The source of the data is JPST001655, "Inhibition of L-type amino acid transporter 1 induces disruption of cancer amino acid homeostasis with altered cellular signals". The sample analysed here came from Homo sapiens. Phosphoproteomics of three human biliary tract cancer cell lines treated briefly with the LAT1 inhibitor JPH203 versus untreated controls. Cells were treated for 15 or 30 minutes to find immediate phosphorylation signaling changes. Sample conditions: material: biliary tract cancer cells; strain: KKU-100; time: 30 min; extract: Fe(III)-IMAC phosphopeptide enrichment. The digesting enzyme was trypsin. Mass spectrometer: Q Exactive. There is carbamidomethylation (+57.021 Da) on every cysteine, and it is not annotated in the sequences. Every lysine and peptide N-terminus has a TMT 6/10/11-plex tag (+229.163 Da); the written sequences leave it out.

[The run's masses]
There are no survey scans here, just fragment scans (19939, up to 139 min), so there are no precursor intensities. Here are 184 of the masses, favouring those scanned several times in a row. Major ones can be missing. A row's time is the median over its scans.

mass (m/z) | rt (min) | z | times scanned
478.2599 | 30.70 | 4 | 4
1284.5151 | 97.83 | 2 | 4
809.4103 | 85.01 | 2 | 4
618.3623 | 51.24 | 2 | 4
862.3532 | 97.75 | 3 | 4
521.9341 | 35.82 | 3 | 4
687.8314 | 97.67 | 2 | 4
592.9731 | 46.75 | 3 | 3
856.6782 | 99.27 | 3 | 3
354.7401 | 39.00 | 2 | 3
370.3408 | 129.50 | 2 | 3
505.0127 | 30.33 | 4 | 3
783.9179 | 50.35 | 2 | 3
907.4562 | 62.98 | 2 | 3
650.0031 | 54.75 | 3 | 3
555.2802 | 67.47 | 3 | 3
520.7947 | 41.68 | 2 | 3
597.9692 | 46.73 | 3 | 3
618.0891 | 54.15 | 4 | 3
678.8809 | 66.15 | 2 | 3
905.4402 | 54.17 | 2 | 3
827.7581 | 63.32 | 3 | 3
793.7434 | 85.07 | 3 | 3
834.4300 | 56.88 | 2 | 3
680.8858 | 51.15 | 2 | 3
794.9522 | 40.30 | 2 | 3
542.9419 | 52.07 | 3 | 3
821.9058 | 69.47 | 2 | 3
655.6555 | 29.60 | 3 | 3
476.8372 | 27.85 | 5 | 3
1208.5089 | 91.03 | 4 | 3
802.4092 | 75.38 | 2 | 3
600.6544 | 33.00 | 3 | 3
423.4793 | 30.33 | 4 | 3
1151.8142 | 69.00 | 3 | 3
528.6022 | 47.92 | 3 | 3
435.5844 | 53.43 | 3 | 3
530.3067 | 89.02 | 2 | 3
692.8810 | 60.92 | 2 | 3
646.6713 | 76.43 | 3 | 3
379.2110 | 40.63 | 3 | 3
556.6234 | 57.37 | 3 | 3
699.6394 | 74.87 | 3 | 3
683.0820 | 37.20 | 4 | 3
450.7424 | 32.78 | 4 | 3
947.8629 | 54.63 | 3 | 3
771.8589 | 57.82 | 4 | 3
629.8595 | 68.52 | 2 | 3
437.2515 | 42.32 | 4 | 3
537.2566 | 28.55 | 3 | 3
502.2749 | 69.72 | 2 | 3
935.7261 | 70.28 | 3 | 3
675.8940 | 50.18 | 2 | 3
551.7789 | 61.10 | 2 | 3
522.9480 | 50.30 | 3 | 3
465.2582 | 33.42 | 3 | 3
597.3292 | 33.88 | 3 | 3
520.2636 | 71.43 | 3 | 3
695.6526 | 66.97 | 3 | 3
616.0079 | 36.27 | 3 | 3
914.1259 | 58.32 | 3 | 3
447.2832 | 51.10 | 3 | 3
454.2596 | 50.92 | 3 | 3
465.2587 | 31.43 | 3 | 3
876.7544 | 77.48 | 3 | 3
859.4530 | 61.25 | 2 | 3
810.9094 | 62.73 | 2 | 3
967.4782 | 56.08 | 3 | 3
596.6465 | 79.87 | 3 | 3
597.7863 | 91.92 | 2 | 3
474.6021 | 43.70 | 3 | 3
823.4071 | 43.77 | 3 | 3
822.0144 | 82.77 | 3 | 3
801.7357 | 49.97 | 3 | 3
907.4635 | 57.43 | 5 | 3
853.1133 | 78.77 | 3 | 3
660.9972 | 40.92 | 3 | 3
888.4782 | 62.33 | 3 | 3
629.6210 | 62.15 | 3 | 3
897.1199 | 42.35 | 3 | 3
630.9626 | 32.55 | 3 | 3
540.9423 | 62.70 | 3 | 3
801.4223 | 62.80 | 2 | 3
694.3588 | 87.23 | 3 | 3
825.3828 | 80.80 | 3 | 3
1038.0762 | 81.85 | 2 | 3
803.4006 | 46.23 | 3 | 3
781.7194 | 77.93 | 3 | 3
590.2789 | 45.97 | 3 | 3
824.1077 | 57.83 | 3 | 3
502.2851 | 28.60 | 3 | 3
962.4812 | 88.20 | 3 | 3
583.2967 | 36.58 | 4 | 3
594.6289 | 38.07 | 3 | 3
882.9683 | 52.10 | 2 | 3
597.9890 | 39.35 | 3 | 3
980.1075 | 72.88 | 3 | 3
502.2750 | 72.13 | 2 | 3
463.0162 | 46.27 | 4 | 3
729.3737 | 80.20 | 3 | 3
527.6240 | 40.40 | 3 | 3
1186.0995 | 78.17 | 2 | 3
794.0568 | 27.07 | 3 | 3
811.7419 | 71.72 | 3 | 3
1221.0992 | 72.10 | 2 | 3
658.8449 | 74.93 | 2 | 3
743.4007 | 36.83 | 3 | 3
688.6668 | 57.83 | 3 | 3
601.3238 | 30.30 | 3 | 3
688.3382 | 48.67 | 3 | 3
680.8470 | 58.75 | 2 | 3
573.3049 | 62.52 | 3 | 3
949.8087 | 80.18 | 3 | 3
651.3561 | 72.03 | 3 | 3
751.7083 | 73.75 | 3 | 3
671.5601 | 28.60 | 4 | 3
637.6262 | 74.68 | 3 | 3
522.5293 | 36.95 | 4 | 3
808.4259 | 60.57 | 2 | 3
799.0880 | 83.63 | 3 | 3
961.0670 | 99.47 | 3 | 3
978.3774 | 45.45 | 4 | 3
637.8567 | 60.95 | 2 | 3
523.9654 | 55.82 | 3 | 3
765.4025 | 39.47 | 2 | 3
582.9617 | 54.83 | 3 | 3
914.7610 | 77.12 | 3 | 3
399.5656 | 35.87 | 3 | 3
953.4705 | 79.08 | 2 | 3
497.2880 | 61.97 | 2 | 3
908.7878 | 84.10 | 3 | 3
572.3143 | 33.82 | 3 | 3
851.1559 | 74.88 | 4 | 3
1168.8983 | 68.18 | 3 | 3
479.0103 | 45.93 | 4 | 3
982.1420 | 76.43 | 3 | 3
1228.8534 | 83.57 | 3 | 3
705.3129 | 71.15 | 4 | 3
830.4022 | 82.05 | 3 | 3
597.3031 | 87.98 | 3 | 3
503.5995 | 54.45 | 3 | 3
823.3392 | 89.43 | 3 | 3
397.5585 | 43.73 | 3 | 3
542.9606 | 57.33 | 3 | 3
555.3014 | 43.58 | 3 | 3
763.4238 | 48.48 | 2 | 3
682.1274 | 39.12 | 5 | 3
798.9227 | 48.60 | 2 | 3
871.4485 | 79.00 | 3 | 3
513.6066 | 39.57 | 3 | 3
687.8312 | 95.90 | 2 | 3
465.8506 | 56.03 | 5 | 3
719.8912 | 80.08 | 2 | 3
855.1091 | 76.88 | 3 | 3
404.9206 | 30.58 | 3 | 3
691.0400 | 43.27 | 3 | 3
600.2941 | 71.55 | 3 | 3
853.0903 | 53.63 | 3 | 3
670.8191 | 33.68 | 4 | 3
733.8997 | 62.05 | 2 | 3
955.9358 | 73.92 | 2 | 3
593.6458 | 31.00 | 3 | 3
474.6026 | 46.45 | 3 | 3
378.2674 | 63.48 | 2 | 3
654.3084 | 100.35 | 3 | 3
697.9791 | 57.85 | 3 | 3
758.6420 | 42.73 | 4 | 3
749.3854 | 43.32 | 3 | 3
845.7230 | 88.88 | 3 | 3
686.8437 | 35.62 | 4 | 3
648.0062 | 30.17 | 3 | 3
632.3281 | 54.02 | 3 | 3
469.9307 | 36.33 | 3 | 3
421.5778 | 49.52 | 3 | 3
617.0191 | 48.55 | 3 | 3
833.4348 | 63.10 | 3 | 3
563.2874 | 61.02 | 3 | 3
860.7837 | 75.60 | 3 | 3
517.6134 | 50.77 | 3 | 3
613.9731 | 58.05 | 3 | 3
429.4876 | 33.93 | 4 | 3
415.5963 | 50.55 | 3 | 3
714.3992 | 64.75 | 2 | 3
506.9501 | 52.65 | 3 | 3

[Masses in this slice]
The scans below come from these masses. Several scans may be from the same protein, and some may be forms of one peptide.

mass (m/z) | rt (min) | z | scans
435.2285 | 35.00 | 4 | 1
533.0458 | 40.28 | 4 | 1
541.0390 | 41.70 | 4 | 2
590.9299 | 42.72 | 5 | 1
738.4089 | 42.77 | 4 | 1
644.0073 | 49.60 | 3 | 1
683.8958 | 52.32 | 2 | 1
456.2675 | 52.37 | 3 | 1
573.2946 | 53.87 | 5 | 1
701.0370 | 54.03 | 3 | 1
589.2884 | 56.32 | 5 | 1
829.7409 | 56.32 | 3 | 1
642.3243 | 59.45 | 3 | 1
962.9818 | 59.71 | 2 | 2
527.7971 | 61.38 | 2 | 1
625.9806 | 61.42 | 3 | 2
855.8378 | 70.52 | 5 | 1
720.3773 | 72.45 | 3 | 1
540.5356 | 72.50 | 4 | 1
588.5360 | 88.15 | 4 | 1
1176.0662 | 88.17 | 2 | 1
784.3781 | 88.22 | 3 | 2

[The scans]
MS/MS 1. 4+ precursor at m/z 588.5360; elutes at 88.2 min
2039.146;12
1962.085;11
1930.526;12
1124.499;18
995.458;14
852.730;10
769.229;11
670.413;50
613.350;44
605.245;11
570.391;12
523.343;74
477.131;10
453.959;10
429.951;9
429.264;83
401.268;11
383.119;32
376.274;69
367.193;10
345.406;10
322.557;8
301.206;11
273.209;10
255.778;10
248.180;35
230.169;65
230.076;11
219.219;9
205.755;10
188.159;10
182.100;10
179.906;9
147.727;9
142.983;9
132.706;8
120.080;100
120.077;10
Candidate sequences:
  AQPSSS[+79.9663]EDELDNVFFK, 50%
  AQPSS[+79.9663]SEDELDNVFFK, 35%
  other, 15%
From: Rho GTPase-activating protein 21 (ARHGAP21, Q5T5U3)
Annotation for the leading candidate:
120.08 F immonium
230.08 int. DN
230.17 tag ion
273.21 a1
301.21 b1
376.27 y1
401.27 a2
429.26 b2
523.34 y2
613.35 b4
670.41 y3

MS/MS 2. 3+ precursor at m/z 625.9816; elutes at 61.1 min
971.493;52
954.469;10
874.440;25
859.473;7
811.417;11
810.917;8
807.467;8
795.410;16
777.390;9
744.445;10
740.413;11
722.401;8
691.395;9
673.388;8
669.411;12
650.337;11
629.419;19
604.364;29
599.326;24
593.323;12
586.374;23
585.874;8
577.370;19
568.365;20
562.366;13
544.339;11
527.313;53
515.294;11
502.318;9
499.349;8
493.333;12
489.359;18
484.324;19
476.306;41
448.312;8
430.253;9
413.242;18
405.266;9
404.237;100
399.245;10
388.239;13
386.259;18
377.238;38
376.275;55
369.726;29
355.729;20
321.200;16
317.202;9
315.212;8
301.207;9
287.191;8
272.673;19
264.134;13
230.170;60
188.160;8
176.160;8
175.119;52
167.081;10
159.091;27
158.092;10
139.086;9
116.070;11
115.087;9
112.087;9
Candidate sequences:
  SARPPS[+79.9663]PPLSSWER, 99%
From: Kinesin-like protein KIF1C (KIF1C, O43896)
Annotation:
112.09 R-17 immonium
158.09 y1-17
159.09 W immonium
175.12 y1
230.17 tag ion
272.67 b3(2+)
317.20 b1
321.20 b4(2+)
369.73 b5(2+)
388.24 b2
404.24 b6-98(2+)
527.31 b3-17
544.34 b3
593.32 parent-98(3+)
650.34 b10(2+)
777.39 y6
807.47 b6-98
874.44 y7
954.47 y8-17
971.49 y8

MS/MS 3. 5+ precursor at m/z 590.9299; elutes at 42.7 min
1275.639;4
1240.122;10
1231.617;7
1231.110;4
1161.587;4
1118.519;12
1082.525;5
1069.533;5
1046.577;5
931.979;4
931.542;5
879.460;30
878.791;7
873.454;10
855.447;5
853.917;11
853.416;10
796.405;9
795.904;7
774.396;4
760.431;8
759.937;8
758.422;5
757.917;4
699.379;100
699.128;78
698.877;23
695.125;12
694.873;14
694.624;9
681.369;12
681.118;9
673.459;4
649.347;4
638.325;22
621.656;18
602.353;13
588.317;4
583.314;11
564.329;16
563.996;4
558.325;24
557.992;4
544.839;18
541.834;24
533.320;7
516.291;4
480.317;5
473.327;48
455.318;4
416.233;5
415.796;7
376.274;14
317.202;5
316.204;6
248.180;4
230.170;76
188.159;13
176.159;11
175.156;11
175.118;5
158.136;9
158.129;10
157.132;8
Candidate sequences:
  GEKEEEDKDDEEKPK, 99%
From: Heat shock protein HSP 90-beta (HSP90AB1, P08238) (or a close relative)
Annotation:
230.17 tag ion
376.27 y1
415.80 y3(2+)
416.23 b2
455.32 y2-18
473.33 y2
480.32 y4(2+)
516.29 b5(2+)
544.84 y5(2+)
583.31 b9(3+)
588.32 int. DKD
602.35 y6(2+)
621.66 b10(3+)
638.33 b7(2+)
931.98 b10(2+)
1275.64 b7

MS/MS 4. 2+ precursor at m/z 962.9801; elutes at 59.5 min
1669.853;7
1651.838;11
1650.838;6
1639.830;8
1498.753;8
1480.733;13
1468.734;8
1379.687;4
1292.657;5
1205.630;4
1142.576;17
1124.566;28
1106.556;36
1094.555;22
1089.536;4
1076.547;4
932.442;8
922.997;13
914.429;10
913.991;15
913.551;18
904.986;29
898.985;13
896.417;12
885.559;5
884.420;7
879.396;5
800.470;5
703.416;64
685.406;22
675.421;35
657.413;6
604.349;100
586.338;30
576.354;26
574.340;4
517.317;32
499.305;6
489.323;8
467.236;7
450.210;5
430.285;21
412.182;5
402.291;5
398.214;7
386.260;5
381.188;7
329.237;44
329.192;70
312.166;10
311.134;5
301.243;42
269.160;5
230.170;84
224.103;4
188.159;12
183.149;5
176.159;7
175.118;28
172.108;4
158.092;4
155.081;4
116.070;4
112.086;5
Candidate sequences:
  VTSSVPLPSGSTSS[+79.9663]PGR, 85%
  VTSSVPLPS[+79.9663]GSTSSPGR, 5%
From: Sorting nexin-17 (SNX17, Q15036)
Annotation for the leading candidate:
112.09 R-17 immonium
155.08 int. PG
158.09 y1-17
175.12 y1
230.17 tag ion
301.24 a1
312.17 y3-17
329.19 y3
329.24 b1
398.21 y4-98
402.29 a2
430.29 b2
489.32 a3
499.31 b3-18
517.32 b3
576.35 a4
586.34 b4-18
604.35 b4
675.42 a5
685.41 b5-18
703.42 b5
800.47 b6
885.56 a7
913.55 b7
913.99 parent-98(2+)
914.43 y10-98
1124.57 y12-98
1498.75 y16-98

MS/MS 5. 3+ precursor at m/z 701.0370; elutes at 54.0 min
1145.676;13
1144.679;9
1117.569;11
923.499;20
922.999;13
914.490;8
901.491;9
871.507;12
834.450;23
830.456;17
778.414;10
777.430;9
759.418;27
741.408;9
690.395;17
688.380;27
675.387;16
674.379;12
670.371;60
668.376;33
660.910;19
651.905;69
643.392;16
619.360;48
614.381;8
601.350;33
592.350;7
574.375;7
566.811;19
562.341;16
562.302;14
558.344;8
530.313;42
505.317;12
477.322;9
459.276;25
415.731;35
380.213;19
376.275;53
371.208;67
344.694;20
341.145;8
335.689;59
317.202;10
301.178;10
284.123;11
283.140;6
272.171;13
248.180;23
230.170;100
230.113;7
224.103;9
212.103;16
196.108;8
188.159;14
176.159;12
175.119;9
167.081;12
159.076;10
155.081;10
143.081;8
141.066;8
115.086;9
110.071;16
Candidate sequences:
  STGSLLT[+79.9663]PTRGESEK, 90%
From: Rho GTPase-activating protein 21 (ARHGAP21, Q5T5U3)
Annotation:
230.17 tag ion
317.20 b1
376.28 y1
505.32 y2
562.30 b4
566.81 y8(2+)
592.35 y3
668.38 parent-98(3+)
675.39 b5
778.41 y5
871.51 b7-98

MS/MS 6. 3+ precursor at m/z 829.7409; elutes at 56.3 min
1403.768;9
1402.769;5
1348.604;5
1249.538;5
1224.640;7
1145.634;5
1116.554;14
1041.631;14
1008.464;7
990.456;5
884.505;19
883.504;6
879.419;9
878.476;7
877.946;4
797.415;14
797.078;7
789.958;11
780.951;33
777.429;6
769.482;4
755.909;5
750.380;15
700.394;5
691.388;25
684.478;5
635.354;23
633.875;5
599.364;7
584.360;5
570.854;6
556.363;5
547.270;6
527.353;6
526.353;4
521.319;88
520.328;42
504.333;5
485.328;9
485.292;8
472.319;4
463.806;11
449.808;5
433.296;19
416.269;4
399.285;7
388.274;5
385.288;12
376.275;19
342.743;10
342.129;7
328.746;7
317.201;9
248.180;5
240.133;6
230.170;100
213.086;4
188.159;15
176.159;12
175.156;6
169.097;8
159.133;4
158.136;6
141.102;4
Candidate sequences:
  PKIEDVGS[+79.9663]DEEDDSGK, 99%
From: Heat shock protein HSP 90-beta (HSP90AB1, P08238) (or a close relative)
Annotation:
230.17 tag ion
342.74 b2(2+)
376.28 y1
399.29 b3(2+)
416.27 y2-17
433.30 y2
463.81 b4(2+)
520.33 y3
521.32 b5(2+)
570.85 b6(2+)
599.36 b7(2+)
633.88 b8-98(2+)
635.35 y4
684.48 b2
691.39 b9-98(2+)
750.38 y5
755.91 b10-98(2+)
797.08 parent-98(3+)
797.42 parent-98(3+) isotope
877.95 b12-98(2+)
879.42 y6
990.46 y7-18
1008.46 y7
1041.63 b5
1249.54 y10-98
1348.60 y11-98

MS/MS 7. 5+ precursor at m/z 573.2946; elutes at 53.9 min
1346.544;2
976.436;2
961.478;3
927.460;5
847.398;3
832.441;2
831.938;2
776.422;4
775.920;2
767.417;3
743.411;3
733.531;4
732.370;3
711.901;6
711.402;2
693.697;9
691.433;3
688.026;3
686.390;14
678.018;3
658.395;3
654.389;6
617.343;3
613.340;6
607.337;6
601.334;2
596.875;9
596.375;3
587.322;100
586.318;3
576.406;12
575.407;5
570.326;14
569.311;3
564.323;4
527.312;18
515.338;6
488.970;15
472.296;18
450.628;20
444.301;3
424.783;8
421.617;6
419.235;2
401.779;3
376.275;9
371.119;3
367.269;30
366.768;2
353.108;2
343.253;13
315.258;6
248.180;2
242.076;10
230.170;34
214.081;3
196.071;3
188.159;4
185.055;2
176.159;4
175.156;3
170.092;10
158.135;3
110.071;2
Candidate sequences:
  IEDVGS[+79.9663]DEEDDSGKDKK, 70%
  IEDVGSDEEDDS[+79.9663]GKDKK, 25%
From: Heat shock protein HSP 90-beta (HSP90AB1, P08238) (or a close relative)
Annotation for the leading candidate:
230.17 tag ion
315.26 a1
343.25 b1
367.27 y2(2+)
376.28 y1
421.62 y5(3+)
424.78 y3(2+)
444.30 a2
450.63 y6(3+)
472.30 b2
488.97 y7(3+)
527.31 y8(3+)
569.31 b3-18
570.33 y9(3+)
587.32 b3
613.34 y10(3+)
617.34 int. DSGK
658.40 a4
686.39 b4
733.53 y2
743.41 b5
927.46 b7-98

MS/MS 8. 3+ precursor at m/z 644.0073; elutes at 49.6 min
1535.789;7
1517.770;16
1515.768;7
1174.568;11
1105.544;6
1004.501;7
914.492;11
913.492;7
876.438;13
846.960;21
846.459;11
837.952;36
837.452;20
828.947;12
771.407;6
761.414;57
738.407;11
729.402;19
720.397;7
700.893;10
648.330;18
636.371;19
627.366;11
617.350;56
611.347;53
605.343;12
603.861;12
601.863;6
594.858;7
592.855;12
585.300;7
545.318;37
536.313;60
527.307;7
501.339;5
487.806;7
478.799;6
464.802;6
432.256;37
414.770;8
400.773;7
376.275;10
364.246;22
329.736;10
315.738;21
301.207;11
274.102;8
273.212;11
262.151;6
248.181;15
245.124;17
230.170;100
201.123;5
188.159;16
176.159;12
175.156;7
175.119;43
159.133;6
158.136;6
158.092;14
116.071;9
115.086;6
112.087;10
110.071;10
Candidate sequences:
  AKS[+79.9663]TQDLSEGISR, 98%
From: A-kinase anchor protein 5 (AKAP5, P24588)
Annotation:
112.09 R-17 immonium
158.09 y1-17
175.12 y1
201.12 int. LS
230.17 tag ion
245.12 y2-17
262.15 y2
273.21 a1
274.10 int. SEG
301.21 b1
329.74 b2(2+)
364.25 b3-98(2+)
414.77 b4-98(2+)
432.26 y4
478.80 b5-98(2+)
536.31 b6-98(2+)
585.30 b6(2+)
592.86 b7-98(2+)
611.35 parent-98(3+)
636.37 b8-98(2+)
648.33 y6
700.89 b9-98(2+)
729.40 b10-98(2+)
761.41 y7
876.44 y8
1004.50 y9
1105.54 y10
1174.57 y11-98

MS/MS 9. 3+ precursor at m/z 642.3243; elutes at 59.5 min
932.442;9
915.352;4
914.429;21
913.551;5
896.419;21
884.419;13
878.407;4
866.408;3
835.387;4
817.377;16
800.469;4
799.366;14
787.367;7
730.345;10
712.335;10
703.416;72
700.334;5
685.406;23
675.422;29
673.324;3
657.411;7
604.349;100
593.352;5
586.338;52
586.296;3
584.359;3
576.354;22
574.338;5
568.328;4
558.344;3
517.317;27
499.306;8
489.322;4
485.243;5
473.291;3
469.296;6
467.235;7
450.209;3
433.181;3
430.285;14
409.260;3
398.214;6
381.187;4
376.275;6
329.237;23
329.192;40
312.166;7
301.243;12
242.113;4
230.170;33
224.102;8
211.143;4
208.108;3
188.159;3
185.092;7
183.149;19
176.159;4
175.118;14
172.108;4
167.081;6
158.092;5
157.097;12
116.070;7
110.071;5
The same neutral mass as scan 4, in a different charge state and at about the same time. Recurring here: scan 4's b2, b3, b4, b5, b6, b7, y1 and y3.
Candidate sequences:
  VTSSVPLPSGSTSS[+79.9663]PGR, 95%
From: Sorting nexin-17 (SNX17, Q15036)
Annotation:
157.10 int. PS-28
158.09 y1-17
167.08 int. PS-18
175.12 y1
183.15 int. PL-28
185.09 int. PS
211.14 int. PL
224.10 int. PSG-18
230.17 tag ion
242.11 int. PSG
301.24 a1
312.17 y3-17
329.19 y3
329.24 b1
398.21 y4-98
430.29 b2
485.24 y5-98
489.32 a3
499.31 b3-18
517.32 b3
576.35 a4
586.30 y6-98
586.34 b4-18
604.35 b4
673.32 y7-98
675.42 a5
685.41 b5-18
703.42 b5
730.35 y8-98
800.47 b6
817.38 y9-98
913.55 b7
914.43 y10-98
915.35 y9

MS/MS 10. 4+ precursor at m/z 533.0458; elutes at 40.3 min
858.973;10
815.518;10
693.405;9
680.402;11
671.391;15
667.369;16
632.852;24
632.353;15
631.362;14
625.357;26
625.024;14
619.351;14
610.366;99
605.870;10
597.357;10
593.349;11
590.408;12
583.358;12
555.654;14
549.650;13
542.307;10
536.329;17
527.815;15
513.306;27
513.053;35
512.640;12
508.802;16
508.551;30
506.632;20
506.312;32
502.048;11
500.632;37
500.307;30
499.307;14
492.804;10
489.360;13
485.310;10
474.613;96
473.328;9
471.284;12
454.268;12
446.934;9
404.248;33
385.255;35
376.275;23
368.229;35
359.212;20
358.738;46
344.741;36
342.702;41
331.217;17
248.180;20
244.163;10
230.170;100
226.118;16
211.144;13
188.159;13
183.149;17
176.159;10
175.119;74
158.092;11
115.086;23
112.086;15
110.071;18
Candidate sequences:
  EKPPSGRQT[+79.9663]PQPLR, 99%
From: Rho GTPase-activating protein 21 (ARHGAP21, Q5T5U3)
Annotation:
112.09 R-17 immonium
158.09 y1-17
175.12 y1
230.17 tag ion
331.22 a1
358.74 b2(2+)
359.21 b1
368.23 y3-17
385.26 y3
404.25 b7(3+)
446.93 b8(3+)
499.31 b5(2+)
508.55 parent-98(4+)
508.80 parent-98(4+) isotope
527.82 b6(2+)
597.36 b7-17(2+)
605.87 b7(2+)
610.37 y5
693.41 y6-98

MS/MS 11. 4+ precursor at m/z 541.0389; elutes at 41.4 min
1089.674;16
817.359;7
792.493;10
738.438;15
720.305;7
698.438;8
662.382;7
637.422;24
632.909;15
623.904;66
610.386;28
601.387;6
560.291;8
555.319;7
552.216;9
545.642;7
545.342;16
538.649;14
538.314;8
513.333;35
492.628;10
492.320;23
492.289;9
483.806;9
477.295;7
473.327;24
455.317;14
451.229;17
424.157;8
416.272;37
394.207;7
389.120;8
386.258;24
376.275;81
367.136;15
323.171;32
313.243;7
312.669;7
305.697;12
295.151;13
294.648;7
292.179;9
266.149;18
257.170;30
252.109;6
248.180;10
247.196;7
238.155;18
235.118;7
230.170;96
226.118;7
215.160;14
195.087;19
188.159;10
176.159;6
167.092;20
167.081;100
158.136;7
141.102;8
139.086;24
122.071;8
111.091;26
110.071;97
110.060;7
Candidate sequences: no confident match

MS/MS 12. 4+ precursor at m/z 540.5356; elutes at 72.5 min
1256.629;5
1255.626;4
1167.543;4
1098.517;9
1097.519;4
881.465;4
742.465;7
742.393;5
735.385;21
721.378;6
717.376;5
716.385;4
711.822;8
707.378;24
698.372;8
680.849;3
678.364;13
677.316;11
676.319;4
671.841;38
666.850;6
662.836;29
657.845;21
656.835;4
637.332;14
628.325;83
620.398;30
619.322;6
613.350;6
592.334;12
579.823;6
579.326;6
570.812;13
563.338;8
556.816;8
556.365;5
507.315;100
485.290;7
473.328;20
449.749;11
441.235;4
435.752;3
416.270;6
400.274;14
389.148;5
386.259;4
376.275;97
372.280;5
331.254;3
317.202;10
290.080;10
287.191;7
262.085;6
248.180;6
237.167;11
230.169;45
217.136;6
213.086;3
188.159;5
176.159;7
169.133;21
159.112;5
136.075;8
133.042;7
Candidate sequences:
  SVS[+79.9663]QERLEDSVLMK, 99%
From: Rho GTPase-activating protein 21 (ARHGAP21, Q5T5U3)
Annotation:
230.17 tag ion
317.20 b1
376.28 y1
416.27 b2
449.75 b6-98(2+)
485.29 b3-98
507.32 y2
570.81 b8-98(2+)
613.35 b4-98
620.40 y3
628.33 b9-98(2+)
671.84 b10-98(2+)
677.32 b9(2+)
711.82 b10-18(2+)
716.39 y10-17(2+)
721.38 b11-98(2+)
742.39 b5-98

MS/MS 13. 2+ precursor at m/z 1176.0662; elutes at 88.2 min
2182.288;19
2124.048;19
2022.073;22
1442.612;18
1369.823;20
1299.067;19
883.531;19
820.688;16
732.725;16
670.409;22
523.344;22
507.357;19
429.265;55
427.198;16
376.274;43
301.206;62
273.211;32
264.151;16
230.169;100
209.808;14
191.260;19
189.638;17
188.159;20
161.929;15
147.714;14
Candidate sequences:
  AQPS[+79.9663]SSEDELDNVFFK, 30%
  AQPSS[+79.9663]SEDELDNVFFK, 30%
  AQPSSS[+79.9663]EDELDNVFFK, 25%
From: Rho GTPase-activating protein 21 (ARHGAP21, Q5T5U3)
Annotation for the leading candidate:
230.17 tag ion
273.21 a1
301.21 b1
376.27 y1
429.27 b2
523.34 y2
670.41 y3
883.53 y5

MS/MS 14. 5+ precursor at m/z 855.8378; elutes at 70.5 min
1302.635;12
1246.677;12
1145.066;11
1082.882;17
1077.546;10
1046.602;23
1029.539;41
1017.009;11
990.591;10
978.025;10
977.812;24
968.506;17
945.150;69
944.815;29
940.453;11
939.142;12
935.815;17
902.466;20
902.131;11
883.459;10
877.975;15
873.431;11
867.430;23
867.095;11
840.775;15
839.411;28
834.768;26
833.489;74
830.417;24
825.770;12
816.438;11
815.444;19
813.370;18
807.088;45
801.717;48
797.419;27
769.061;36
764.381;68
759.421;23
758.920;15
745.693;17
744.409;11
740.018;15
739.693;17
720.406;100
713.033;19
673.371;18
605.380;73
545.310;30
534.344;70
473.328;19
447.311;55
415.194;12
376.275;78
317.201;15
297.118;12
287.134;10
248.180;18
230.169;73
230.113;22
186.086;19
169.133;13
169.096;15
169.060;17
Candidate sequences:
  SLDGAAAVDSADRS[+79.9663]PRPTSAPAITQGQVAEGGVLDASAK, 95%
From: Protein 4.1 (EPB41, P11171)
Annotation:
169.10 int. AP
186.09 int. QG
230.11 int. TQ
230.17 tag ion
287.13 int. TQG
317.20 b1
376.28 y1
415.19 int. TQGQ
447.31 y2
534.34 y3
545.31 b3
605.38 y4
673.37 b5
720.41 y5
744.41 b6
745.69 b20(3+)
764.38 b14-98(2+)
801.72 b22(3+)
813.37 b14(2+)
815.44 b7
833.49 y6
839.41 b23(3+)
1029.54 b9
1046.60 y9
1082.88 y30(3+)
1246.68 y11
1302.64 b12

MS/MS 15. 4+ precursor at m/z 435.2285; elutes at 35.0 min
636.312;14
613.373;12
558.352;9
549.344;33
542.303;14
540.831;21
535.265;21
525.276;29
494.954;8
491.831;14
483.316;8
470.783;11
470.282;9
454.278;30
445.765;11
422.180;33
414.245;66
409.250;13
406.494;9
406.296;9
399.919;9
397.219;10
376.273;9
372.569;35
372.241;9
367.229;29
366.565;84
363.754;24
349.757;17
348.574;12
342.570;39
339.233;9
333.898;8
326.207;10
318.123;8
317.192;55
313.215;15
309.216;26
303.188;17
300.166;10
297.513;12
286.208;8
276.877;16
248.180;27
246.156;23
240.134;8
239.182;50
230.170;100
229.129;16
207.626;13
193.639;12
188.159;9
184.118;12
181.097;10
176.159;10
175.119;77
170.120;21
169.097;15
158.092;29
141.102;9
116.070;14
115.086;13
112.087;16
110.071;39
Candidate sequences:
  HNKS[+79.9663]PTLSCR, 98%
From: Rho GTPase-activating protein 21 (ARHGAP21, Q5T5U3)
Annotation:
110.07 H immonium
112.09 R-17 immonium
158.09 y1-17
175.12 y1
184.12 b1(2+)
230.17 tag ion
318.12 y2-17
339.23 a1
367.23 b1
422.18 y3
454.28 b4-98(2+)
535.27 y4
636.31 y5

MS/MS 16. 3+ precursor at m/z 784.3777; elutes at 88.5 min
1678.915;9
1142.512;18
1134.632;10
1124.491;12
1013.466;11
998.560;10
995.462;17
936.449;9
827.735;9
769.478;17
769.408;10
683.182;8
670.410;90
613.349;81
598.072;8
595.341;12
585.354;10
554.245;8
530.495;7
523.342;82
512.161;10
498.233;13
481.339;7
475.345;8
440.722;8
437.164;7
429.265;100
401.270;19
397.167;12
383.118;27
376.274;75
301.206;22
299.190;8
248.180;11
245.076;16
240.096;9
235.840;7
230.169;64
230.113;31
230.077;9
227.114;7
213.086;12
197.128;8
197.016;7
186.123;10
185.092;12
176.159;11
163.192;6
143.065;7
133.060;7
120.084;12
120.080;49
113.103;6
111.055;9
Candidate sequences:
  AQPSSS[+79.9663]EDELDNVFFK, 55%
  AQPSS[+79.9663]SEDELDNVFFK, 40%
From: Rho GTPase-activating protein 21 (ARHGAP21, Q5T5U3)
Annotation for the leading candidate:
120.08 F immonium
185.09 int. PS
230.08 int. DN
230.17 tag ion
245.08 int. ED
301.21 b1
376.27 y1
401.27 a2
429.27 b2
523.34 y2
585.35 a4
595.34 b4-18
613.35 b4
670.41 y3
769.41 b6-98
769.48 y4
1013.47 b8-98
1142.51 b9-98

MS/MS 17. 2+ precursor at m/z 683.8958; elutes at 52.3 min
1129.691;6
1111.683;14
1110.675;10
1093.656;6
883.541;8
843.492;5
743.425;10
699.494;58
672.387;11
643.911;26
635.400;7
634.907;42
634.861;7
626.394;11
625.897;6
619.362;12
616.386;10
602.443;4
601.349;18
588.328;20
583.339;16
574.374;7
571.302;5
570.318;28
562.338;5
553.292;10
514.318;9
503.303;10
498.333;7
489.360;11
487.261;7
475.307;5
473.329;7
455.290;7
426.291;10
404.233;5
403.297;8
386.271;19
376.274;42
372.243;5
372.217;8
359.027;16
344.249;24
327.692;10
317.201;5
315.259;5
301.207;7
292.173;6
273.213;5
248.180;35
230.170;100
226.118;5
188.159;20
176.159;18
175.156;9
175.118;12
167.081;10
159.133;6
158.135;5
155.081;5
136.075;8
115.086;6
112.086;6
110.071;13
Candidate sequences:
  RS[+79.9663]DPLLK, 99%
From: Protocadherin gamma-C3 (PCDHGC3, Q9UN70)
Annotation:
112.09 R-17 immonium
230.17 tag ion
376.27 y1
386.27 b1
455.29 b2-98
487.26 b6-18(2+)
489.36 y2
570.32 b3-98
602.44 y3
634.91 parent-98(2+)
699.49 y4
883.54 y6-98

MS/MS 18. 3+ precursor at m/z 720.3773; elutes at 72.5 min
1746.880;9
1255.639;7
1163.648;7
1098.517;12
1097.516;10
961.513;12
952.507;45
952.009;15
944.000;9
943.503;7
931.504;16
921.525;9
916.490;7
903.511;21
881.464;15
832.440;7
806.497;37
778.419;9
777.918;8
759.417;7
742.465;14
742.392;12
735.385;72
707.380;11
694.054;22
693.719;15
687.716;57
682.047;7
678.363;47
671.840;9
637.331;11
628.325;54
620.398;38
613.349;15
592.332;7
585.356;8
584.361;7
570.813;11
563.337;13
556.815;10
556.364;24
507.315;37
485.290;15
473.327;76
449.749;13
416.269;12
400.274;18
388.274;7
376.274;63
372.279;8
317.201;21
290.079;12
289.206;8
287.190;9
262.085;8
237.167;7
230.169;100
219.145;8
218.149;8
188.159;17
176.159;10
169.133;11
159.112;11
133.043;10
Same neutral mass as scan 12, in a different charge state and at about the same time. Shared peaks include scan 12's b1, b2, y1, y2 and y3.
Candidate sequences:
  SVS[+79.9663]QERLEDSVLMK, 99%
From: Rho GTPase-activating protein 21 (ARHGAP21, Q5T5U3)
Annotation:
230.17 tag ion
289.21 a1
317.20 b1
376.27 y1
388.27 a2
416.27 b2
449.75 b6-98(2+)
485.29 b3-98
507.32 y2
570.81 b8-98(2+)
613.35 b4-98
620.40 y3
628.33 b9-98(2+)
671.84 b10-98(2+)
687.72 parent-98(3+)
742.39 b5-98
777.92 b12-98(2+)
778.42 b12-98(2+) isotope
806.50 y5
903.51 y6-18
921.53 y6
1163.65 y8
1255.64 b9-98

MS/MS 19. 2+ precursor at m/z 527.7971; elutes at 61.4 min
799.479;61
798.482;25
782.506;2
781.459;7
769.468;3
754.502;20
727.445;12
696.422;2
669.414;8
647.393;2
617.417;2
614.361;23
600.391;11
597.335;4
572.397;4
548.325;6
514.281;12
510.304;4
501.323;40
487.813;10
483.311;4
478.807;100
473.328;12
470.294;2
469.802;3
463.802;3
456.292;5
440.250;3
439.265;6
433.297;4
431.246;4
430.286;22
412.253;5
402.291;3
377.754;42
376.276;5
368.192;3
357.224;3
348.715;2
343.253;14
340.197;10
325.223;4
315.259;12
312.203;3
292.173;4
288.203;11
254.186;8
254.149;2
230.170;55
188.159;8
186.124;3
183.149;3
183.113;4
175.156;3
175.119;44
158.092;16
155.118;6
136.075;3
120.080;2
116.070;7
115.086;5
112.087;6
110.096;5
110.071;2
Candidate sequences:
  LSAVS[+79.9663]LR, 99%
From: Sorting nexin-17 (SNX17, Q15036)
Annotation:
112.09 R-17 immonium
158.09 y1-17
175.12 y1
230.17 tag ion
288.20 y2
315.26 a1
343.25 b1
357.22 y3-98
402.29 a2
430.29 b2
456.29 y4-98
473.33 a3
478.81 parent-98(2+)
483.31 b3-18
501.32 b3
572.40 a4
600.39 b4
614.36 y6-98
669.41 b5-98

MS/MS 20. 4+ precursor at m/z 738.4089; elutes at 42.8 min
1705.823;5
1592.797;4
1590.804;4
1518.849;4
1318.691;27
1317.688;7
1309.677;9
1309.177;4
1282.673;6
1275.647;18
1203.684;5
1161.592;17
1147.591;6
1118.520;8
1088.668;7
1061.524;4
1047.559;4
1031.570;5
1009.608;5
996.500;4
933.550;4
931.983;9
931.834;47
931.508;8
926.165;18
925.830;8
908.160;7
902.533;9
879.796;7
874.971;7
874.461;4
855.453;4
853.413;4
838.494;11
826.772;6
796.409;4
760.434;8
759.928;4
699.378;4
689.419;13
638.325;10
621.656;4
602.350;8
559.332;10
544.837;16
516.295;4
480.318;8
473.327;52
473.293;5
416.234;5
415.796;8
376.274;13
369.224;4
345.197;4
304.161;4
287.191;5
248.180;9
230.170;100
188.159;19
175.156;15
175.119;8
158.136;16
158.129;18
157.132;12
Same neutral mass as scan 3, at another charge and at about the same time. Recurring here: that scan's b10(2+), b10(3+), y1, y2, y3(2+), y4(2+), y5(2+) and y6(2+).
Candidate sequences:
  GEKEEEDKDDEEKPK, 99%
From: Heat shock protein HSP 90-beta (HSP90AB1, P08238) (or a close relative)
Annotation:
230.17 tag ion
287.19 b1
376.27 y1
415.80 y3(2+)
416.23 b2
473.33 y2
480.32 y4(2+)
516.30 b5(2+)
544.84 y5(2+)
559.33 y8(3+)
602.35 y6(2+)
621.66 b10(3+)
638.33 b7(2+)
826.77 b13(3+)
838.49 y8(2+)
874.46 b9(2+)
902.53 b4
931.98 b10(2+)
996.50 b11(2+)
1031.57 b5
1088.67 y5
1203.68 y6
1275.65 b7

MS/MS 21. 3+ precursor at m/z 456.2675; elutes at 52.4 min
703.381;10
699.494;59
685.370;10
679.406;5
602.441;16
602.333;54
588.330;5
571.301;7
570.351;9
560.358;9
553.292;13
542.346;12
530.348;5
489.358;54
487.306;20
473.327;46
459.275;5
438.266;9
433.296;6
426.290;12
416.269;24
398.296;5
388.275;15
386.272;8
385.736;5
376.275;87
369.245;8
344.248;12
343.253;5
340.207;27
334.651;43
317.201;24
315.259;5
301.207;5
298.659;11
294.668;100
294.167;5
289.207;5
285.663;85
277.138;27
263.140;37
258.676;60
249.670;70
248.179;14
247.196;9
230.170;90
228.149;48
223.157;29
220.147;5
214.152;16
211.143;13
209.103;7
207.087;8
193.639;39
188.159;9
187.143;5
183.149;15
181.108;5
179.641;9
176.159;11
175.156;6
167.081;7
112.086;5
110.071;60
Same neutral mass as scan 17, in a different charge state and at about the same time. Shared peaks include scan 17's b1, y1, y2, y3 and y4.
Candidate sequences:
  RS[+79.9663]DPLLK, 99%
From: Protocadherin gamma-C3 (PCDHGC3, Q9UN70)
Annotation:
112.09 R-17 immonium
193.64 b1(2+)
228.15 b2-98(2+)
230.17 tag ion
277.14 b2(2+)
285.66 b3-98(2+)
334.65 b3(2+)
376.28 y1
386.27 b1
489.36 y2
602.44 y3
699.49 y4

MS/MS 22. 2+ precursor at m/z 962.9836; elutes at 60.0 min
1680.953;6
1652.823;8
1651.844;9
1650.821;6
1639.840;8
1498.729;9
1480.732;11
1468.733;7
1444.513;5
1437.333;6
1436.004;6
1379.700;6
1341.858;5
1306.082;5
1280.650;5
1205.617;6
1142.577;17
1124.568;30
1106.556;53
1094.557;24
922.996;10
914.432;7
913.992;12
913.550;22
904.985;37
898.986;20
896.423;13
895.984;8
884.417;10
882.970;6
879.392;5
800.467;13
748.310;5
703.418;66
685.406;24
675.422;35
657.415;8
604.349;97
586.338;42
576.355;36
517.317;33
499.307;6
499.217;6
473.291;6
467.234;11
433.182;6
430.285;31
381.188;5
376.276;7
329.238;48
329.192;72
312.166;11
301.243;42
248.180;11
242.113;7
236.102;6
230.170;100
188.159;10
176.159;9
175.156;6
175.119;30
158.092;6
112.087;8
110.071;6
The same neutral mass as scan 9, at another charge. Shared peaks include that scan's b2, b3, b4, b5, b6, b7, y1 and y3.
Candidate sequences:
  VTSSVPLPSGSTSS[+79.9663]PGR, 55%
  VTSSVPLPS[+79.9663]GSTSSPGR, 20%
  VTSSVPLPSGS[+79.9663]TSSPGR, 10%
  VTSSVPLPSGSTS[+79.9663]SPGR, 5%
From: Sorting nexin-17 (SNX17, Q15036)
Annotation for the leading candidate:
112.09 R-17 immonium
158.09 y1-17
175.12 y1
230.17 tag ion
242.11 int. PSG
301.24 a1
312.17 y3-17
329.19 y3
329.24 b1
430.29 b2
499.31 b3-18
517.32 b3
576.36 a4
586.34 b4-18
604.35 b4
675.42 a5
685.41 b5-18
703.42 b5
800.47 b6
913.55 b7
913.99 parent-98(2+)
914.43 y10-98
1124.57 y12-98

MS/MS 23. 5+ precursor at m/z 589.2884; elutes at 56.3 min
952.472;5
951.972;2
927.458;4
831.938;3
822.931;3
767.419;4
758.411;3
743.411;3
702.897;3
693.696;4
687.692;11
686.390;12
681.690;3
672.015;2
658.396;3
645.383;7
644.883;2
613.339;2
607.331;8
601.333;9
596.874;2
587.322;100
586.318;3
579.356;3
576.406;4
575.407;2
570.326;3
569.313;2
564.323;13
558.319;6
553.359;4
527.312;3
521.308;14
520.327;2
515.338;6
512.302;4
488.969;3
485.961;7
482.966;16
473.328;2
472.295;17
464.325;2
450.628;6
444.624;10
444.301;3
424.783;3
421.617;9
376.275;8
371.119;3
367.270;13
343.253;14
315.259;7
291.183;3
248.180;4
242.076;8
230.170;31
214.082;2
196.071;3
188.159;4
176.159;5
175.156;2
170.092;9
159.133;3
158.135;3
Candidate sequences:
  IEDVGS[+79.9663]DEEDDS[+79.9663]GKDKK, 99%
From: Heat shock protein HSP 90-beta (HSP90AB1, P08238) (or a close relative)
Annotation:
230.17 tag ion
315.26 a1
343.25 b1
367.27 y2(2+)
376.28 y1
421.62 y5(3+)
424.78 y3(2+)
444.30 a2
472.30 b2
569.31 b3-18
587.32 b3
658.40 a4
686.39 b4
743.41 b5
927.46 b7-98

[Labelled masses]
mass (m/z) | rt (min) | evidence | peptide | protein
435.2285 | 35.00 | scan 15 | HNKS[+79.9663]PTLSCR | ARHGAP21
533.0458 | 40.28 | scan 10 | EKPPSGRQT[+79.9663]PQPLR | ARHGAP21
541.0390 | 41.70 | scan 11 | unlabelled | -
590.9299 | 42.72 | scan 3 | GEKEEEDKDDEEKPK | HSP90AB1 (or a close relative)
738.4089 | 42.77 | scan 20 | GEKEEEDKDDEEKPK | HSP90AB1 (or a close relative)
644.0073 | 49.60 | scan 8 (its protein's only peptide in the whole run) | AKS[+79.9663]TQDLSEGISR | AKAP5 (rests on one peptide)
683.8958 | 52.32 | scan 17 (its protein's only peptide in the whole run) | RS[+79.9663]DPLLK | PCDHGC3 (rests on one peptide)
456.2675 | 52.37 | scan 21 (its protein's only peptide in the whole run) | RS[+79.9663]DPLLK | PCDHGC3 (rests on one peptide)
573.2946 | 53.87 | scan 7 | IEDVGS[+79.9663]DEEDDSGKDKK (site uncertain) | HSP90AB1 (or a close relative)
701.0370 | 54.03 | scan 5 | STGSLLT[+79.9663]PTRGESEK | ARHGAP21
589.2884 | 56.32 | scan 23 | IEDVGS[+79.9663]DEEDDS[+79.9663]GKDKK | HSP90AB1 (or a close relative)
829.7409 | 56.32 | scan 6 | PKIEDVGS[+79.9663]DEEDDSGK | HSP90AB1 (or a close relative)
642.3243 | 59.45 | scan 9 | VTSSVPLPSGSTSS[+79.9663]PGR | SNX17
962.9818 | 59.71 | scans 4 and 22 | VTSSVPLPSGSTSS[+79.9663]PGR (site uncertain) | SNX17
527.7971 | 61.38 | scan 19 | LSAVS[+79.9663]LR | SNX17
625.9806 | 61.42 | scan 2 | SARPPS[+79.9663]PPLSSWER | KIF1C
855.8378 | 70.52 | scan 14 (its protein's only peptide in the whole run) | SLDGAAAVDSADRS[+79.9663]PRPTSAPAITQGQVAEGGVLDASAK | EPB41 (rests on one peptide)
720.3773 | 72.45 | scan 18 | SVS[+79.9663]QERLEDSVLMK | ARHGAP21
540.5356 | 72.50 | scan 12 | SVS[+79.9663]QERLEDSVLMK | ARHGAP21
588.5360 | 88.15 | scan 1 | AQPSSS[+79.9663]EDELDNVFFK (site uncertain) | ARHGAP21
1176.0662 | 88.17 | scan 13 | AQPS[+79.9663]SSEDELDNVFFK (site uncertain) | ARHGAP21
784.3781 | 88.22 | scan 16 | AQPSSS[+79.9663]EDELDNVFFK (site uncertain) | ARHGAP21

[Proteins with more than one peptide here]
- Scans 1, 5, 10, 12, 13, 15, 16 and 18: 5 peptides of Rho GTPase-activating protein 21 (ARHGAP21, Q5T5U3). These scans cover residues 457-470, 739-752, 1428-1443, 1511-1520 and 1742-1756 of its 1958 residues.
- Scans 3, 6, 7, 20 and 23: 3 peptides of Heat shock protein HSP 90-beta (HSP90AB1, P08238). These scans cover residues 235-266 of its 724 residues. Each could also come from a close relative.
- Scans 4, 9, 19 and 22: 2 peptides of Sorting nexin-17 (SNX17, Q15036). These scans cover residues 323-339 and 436-442 of its 470 residues.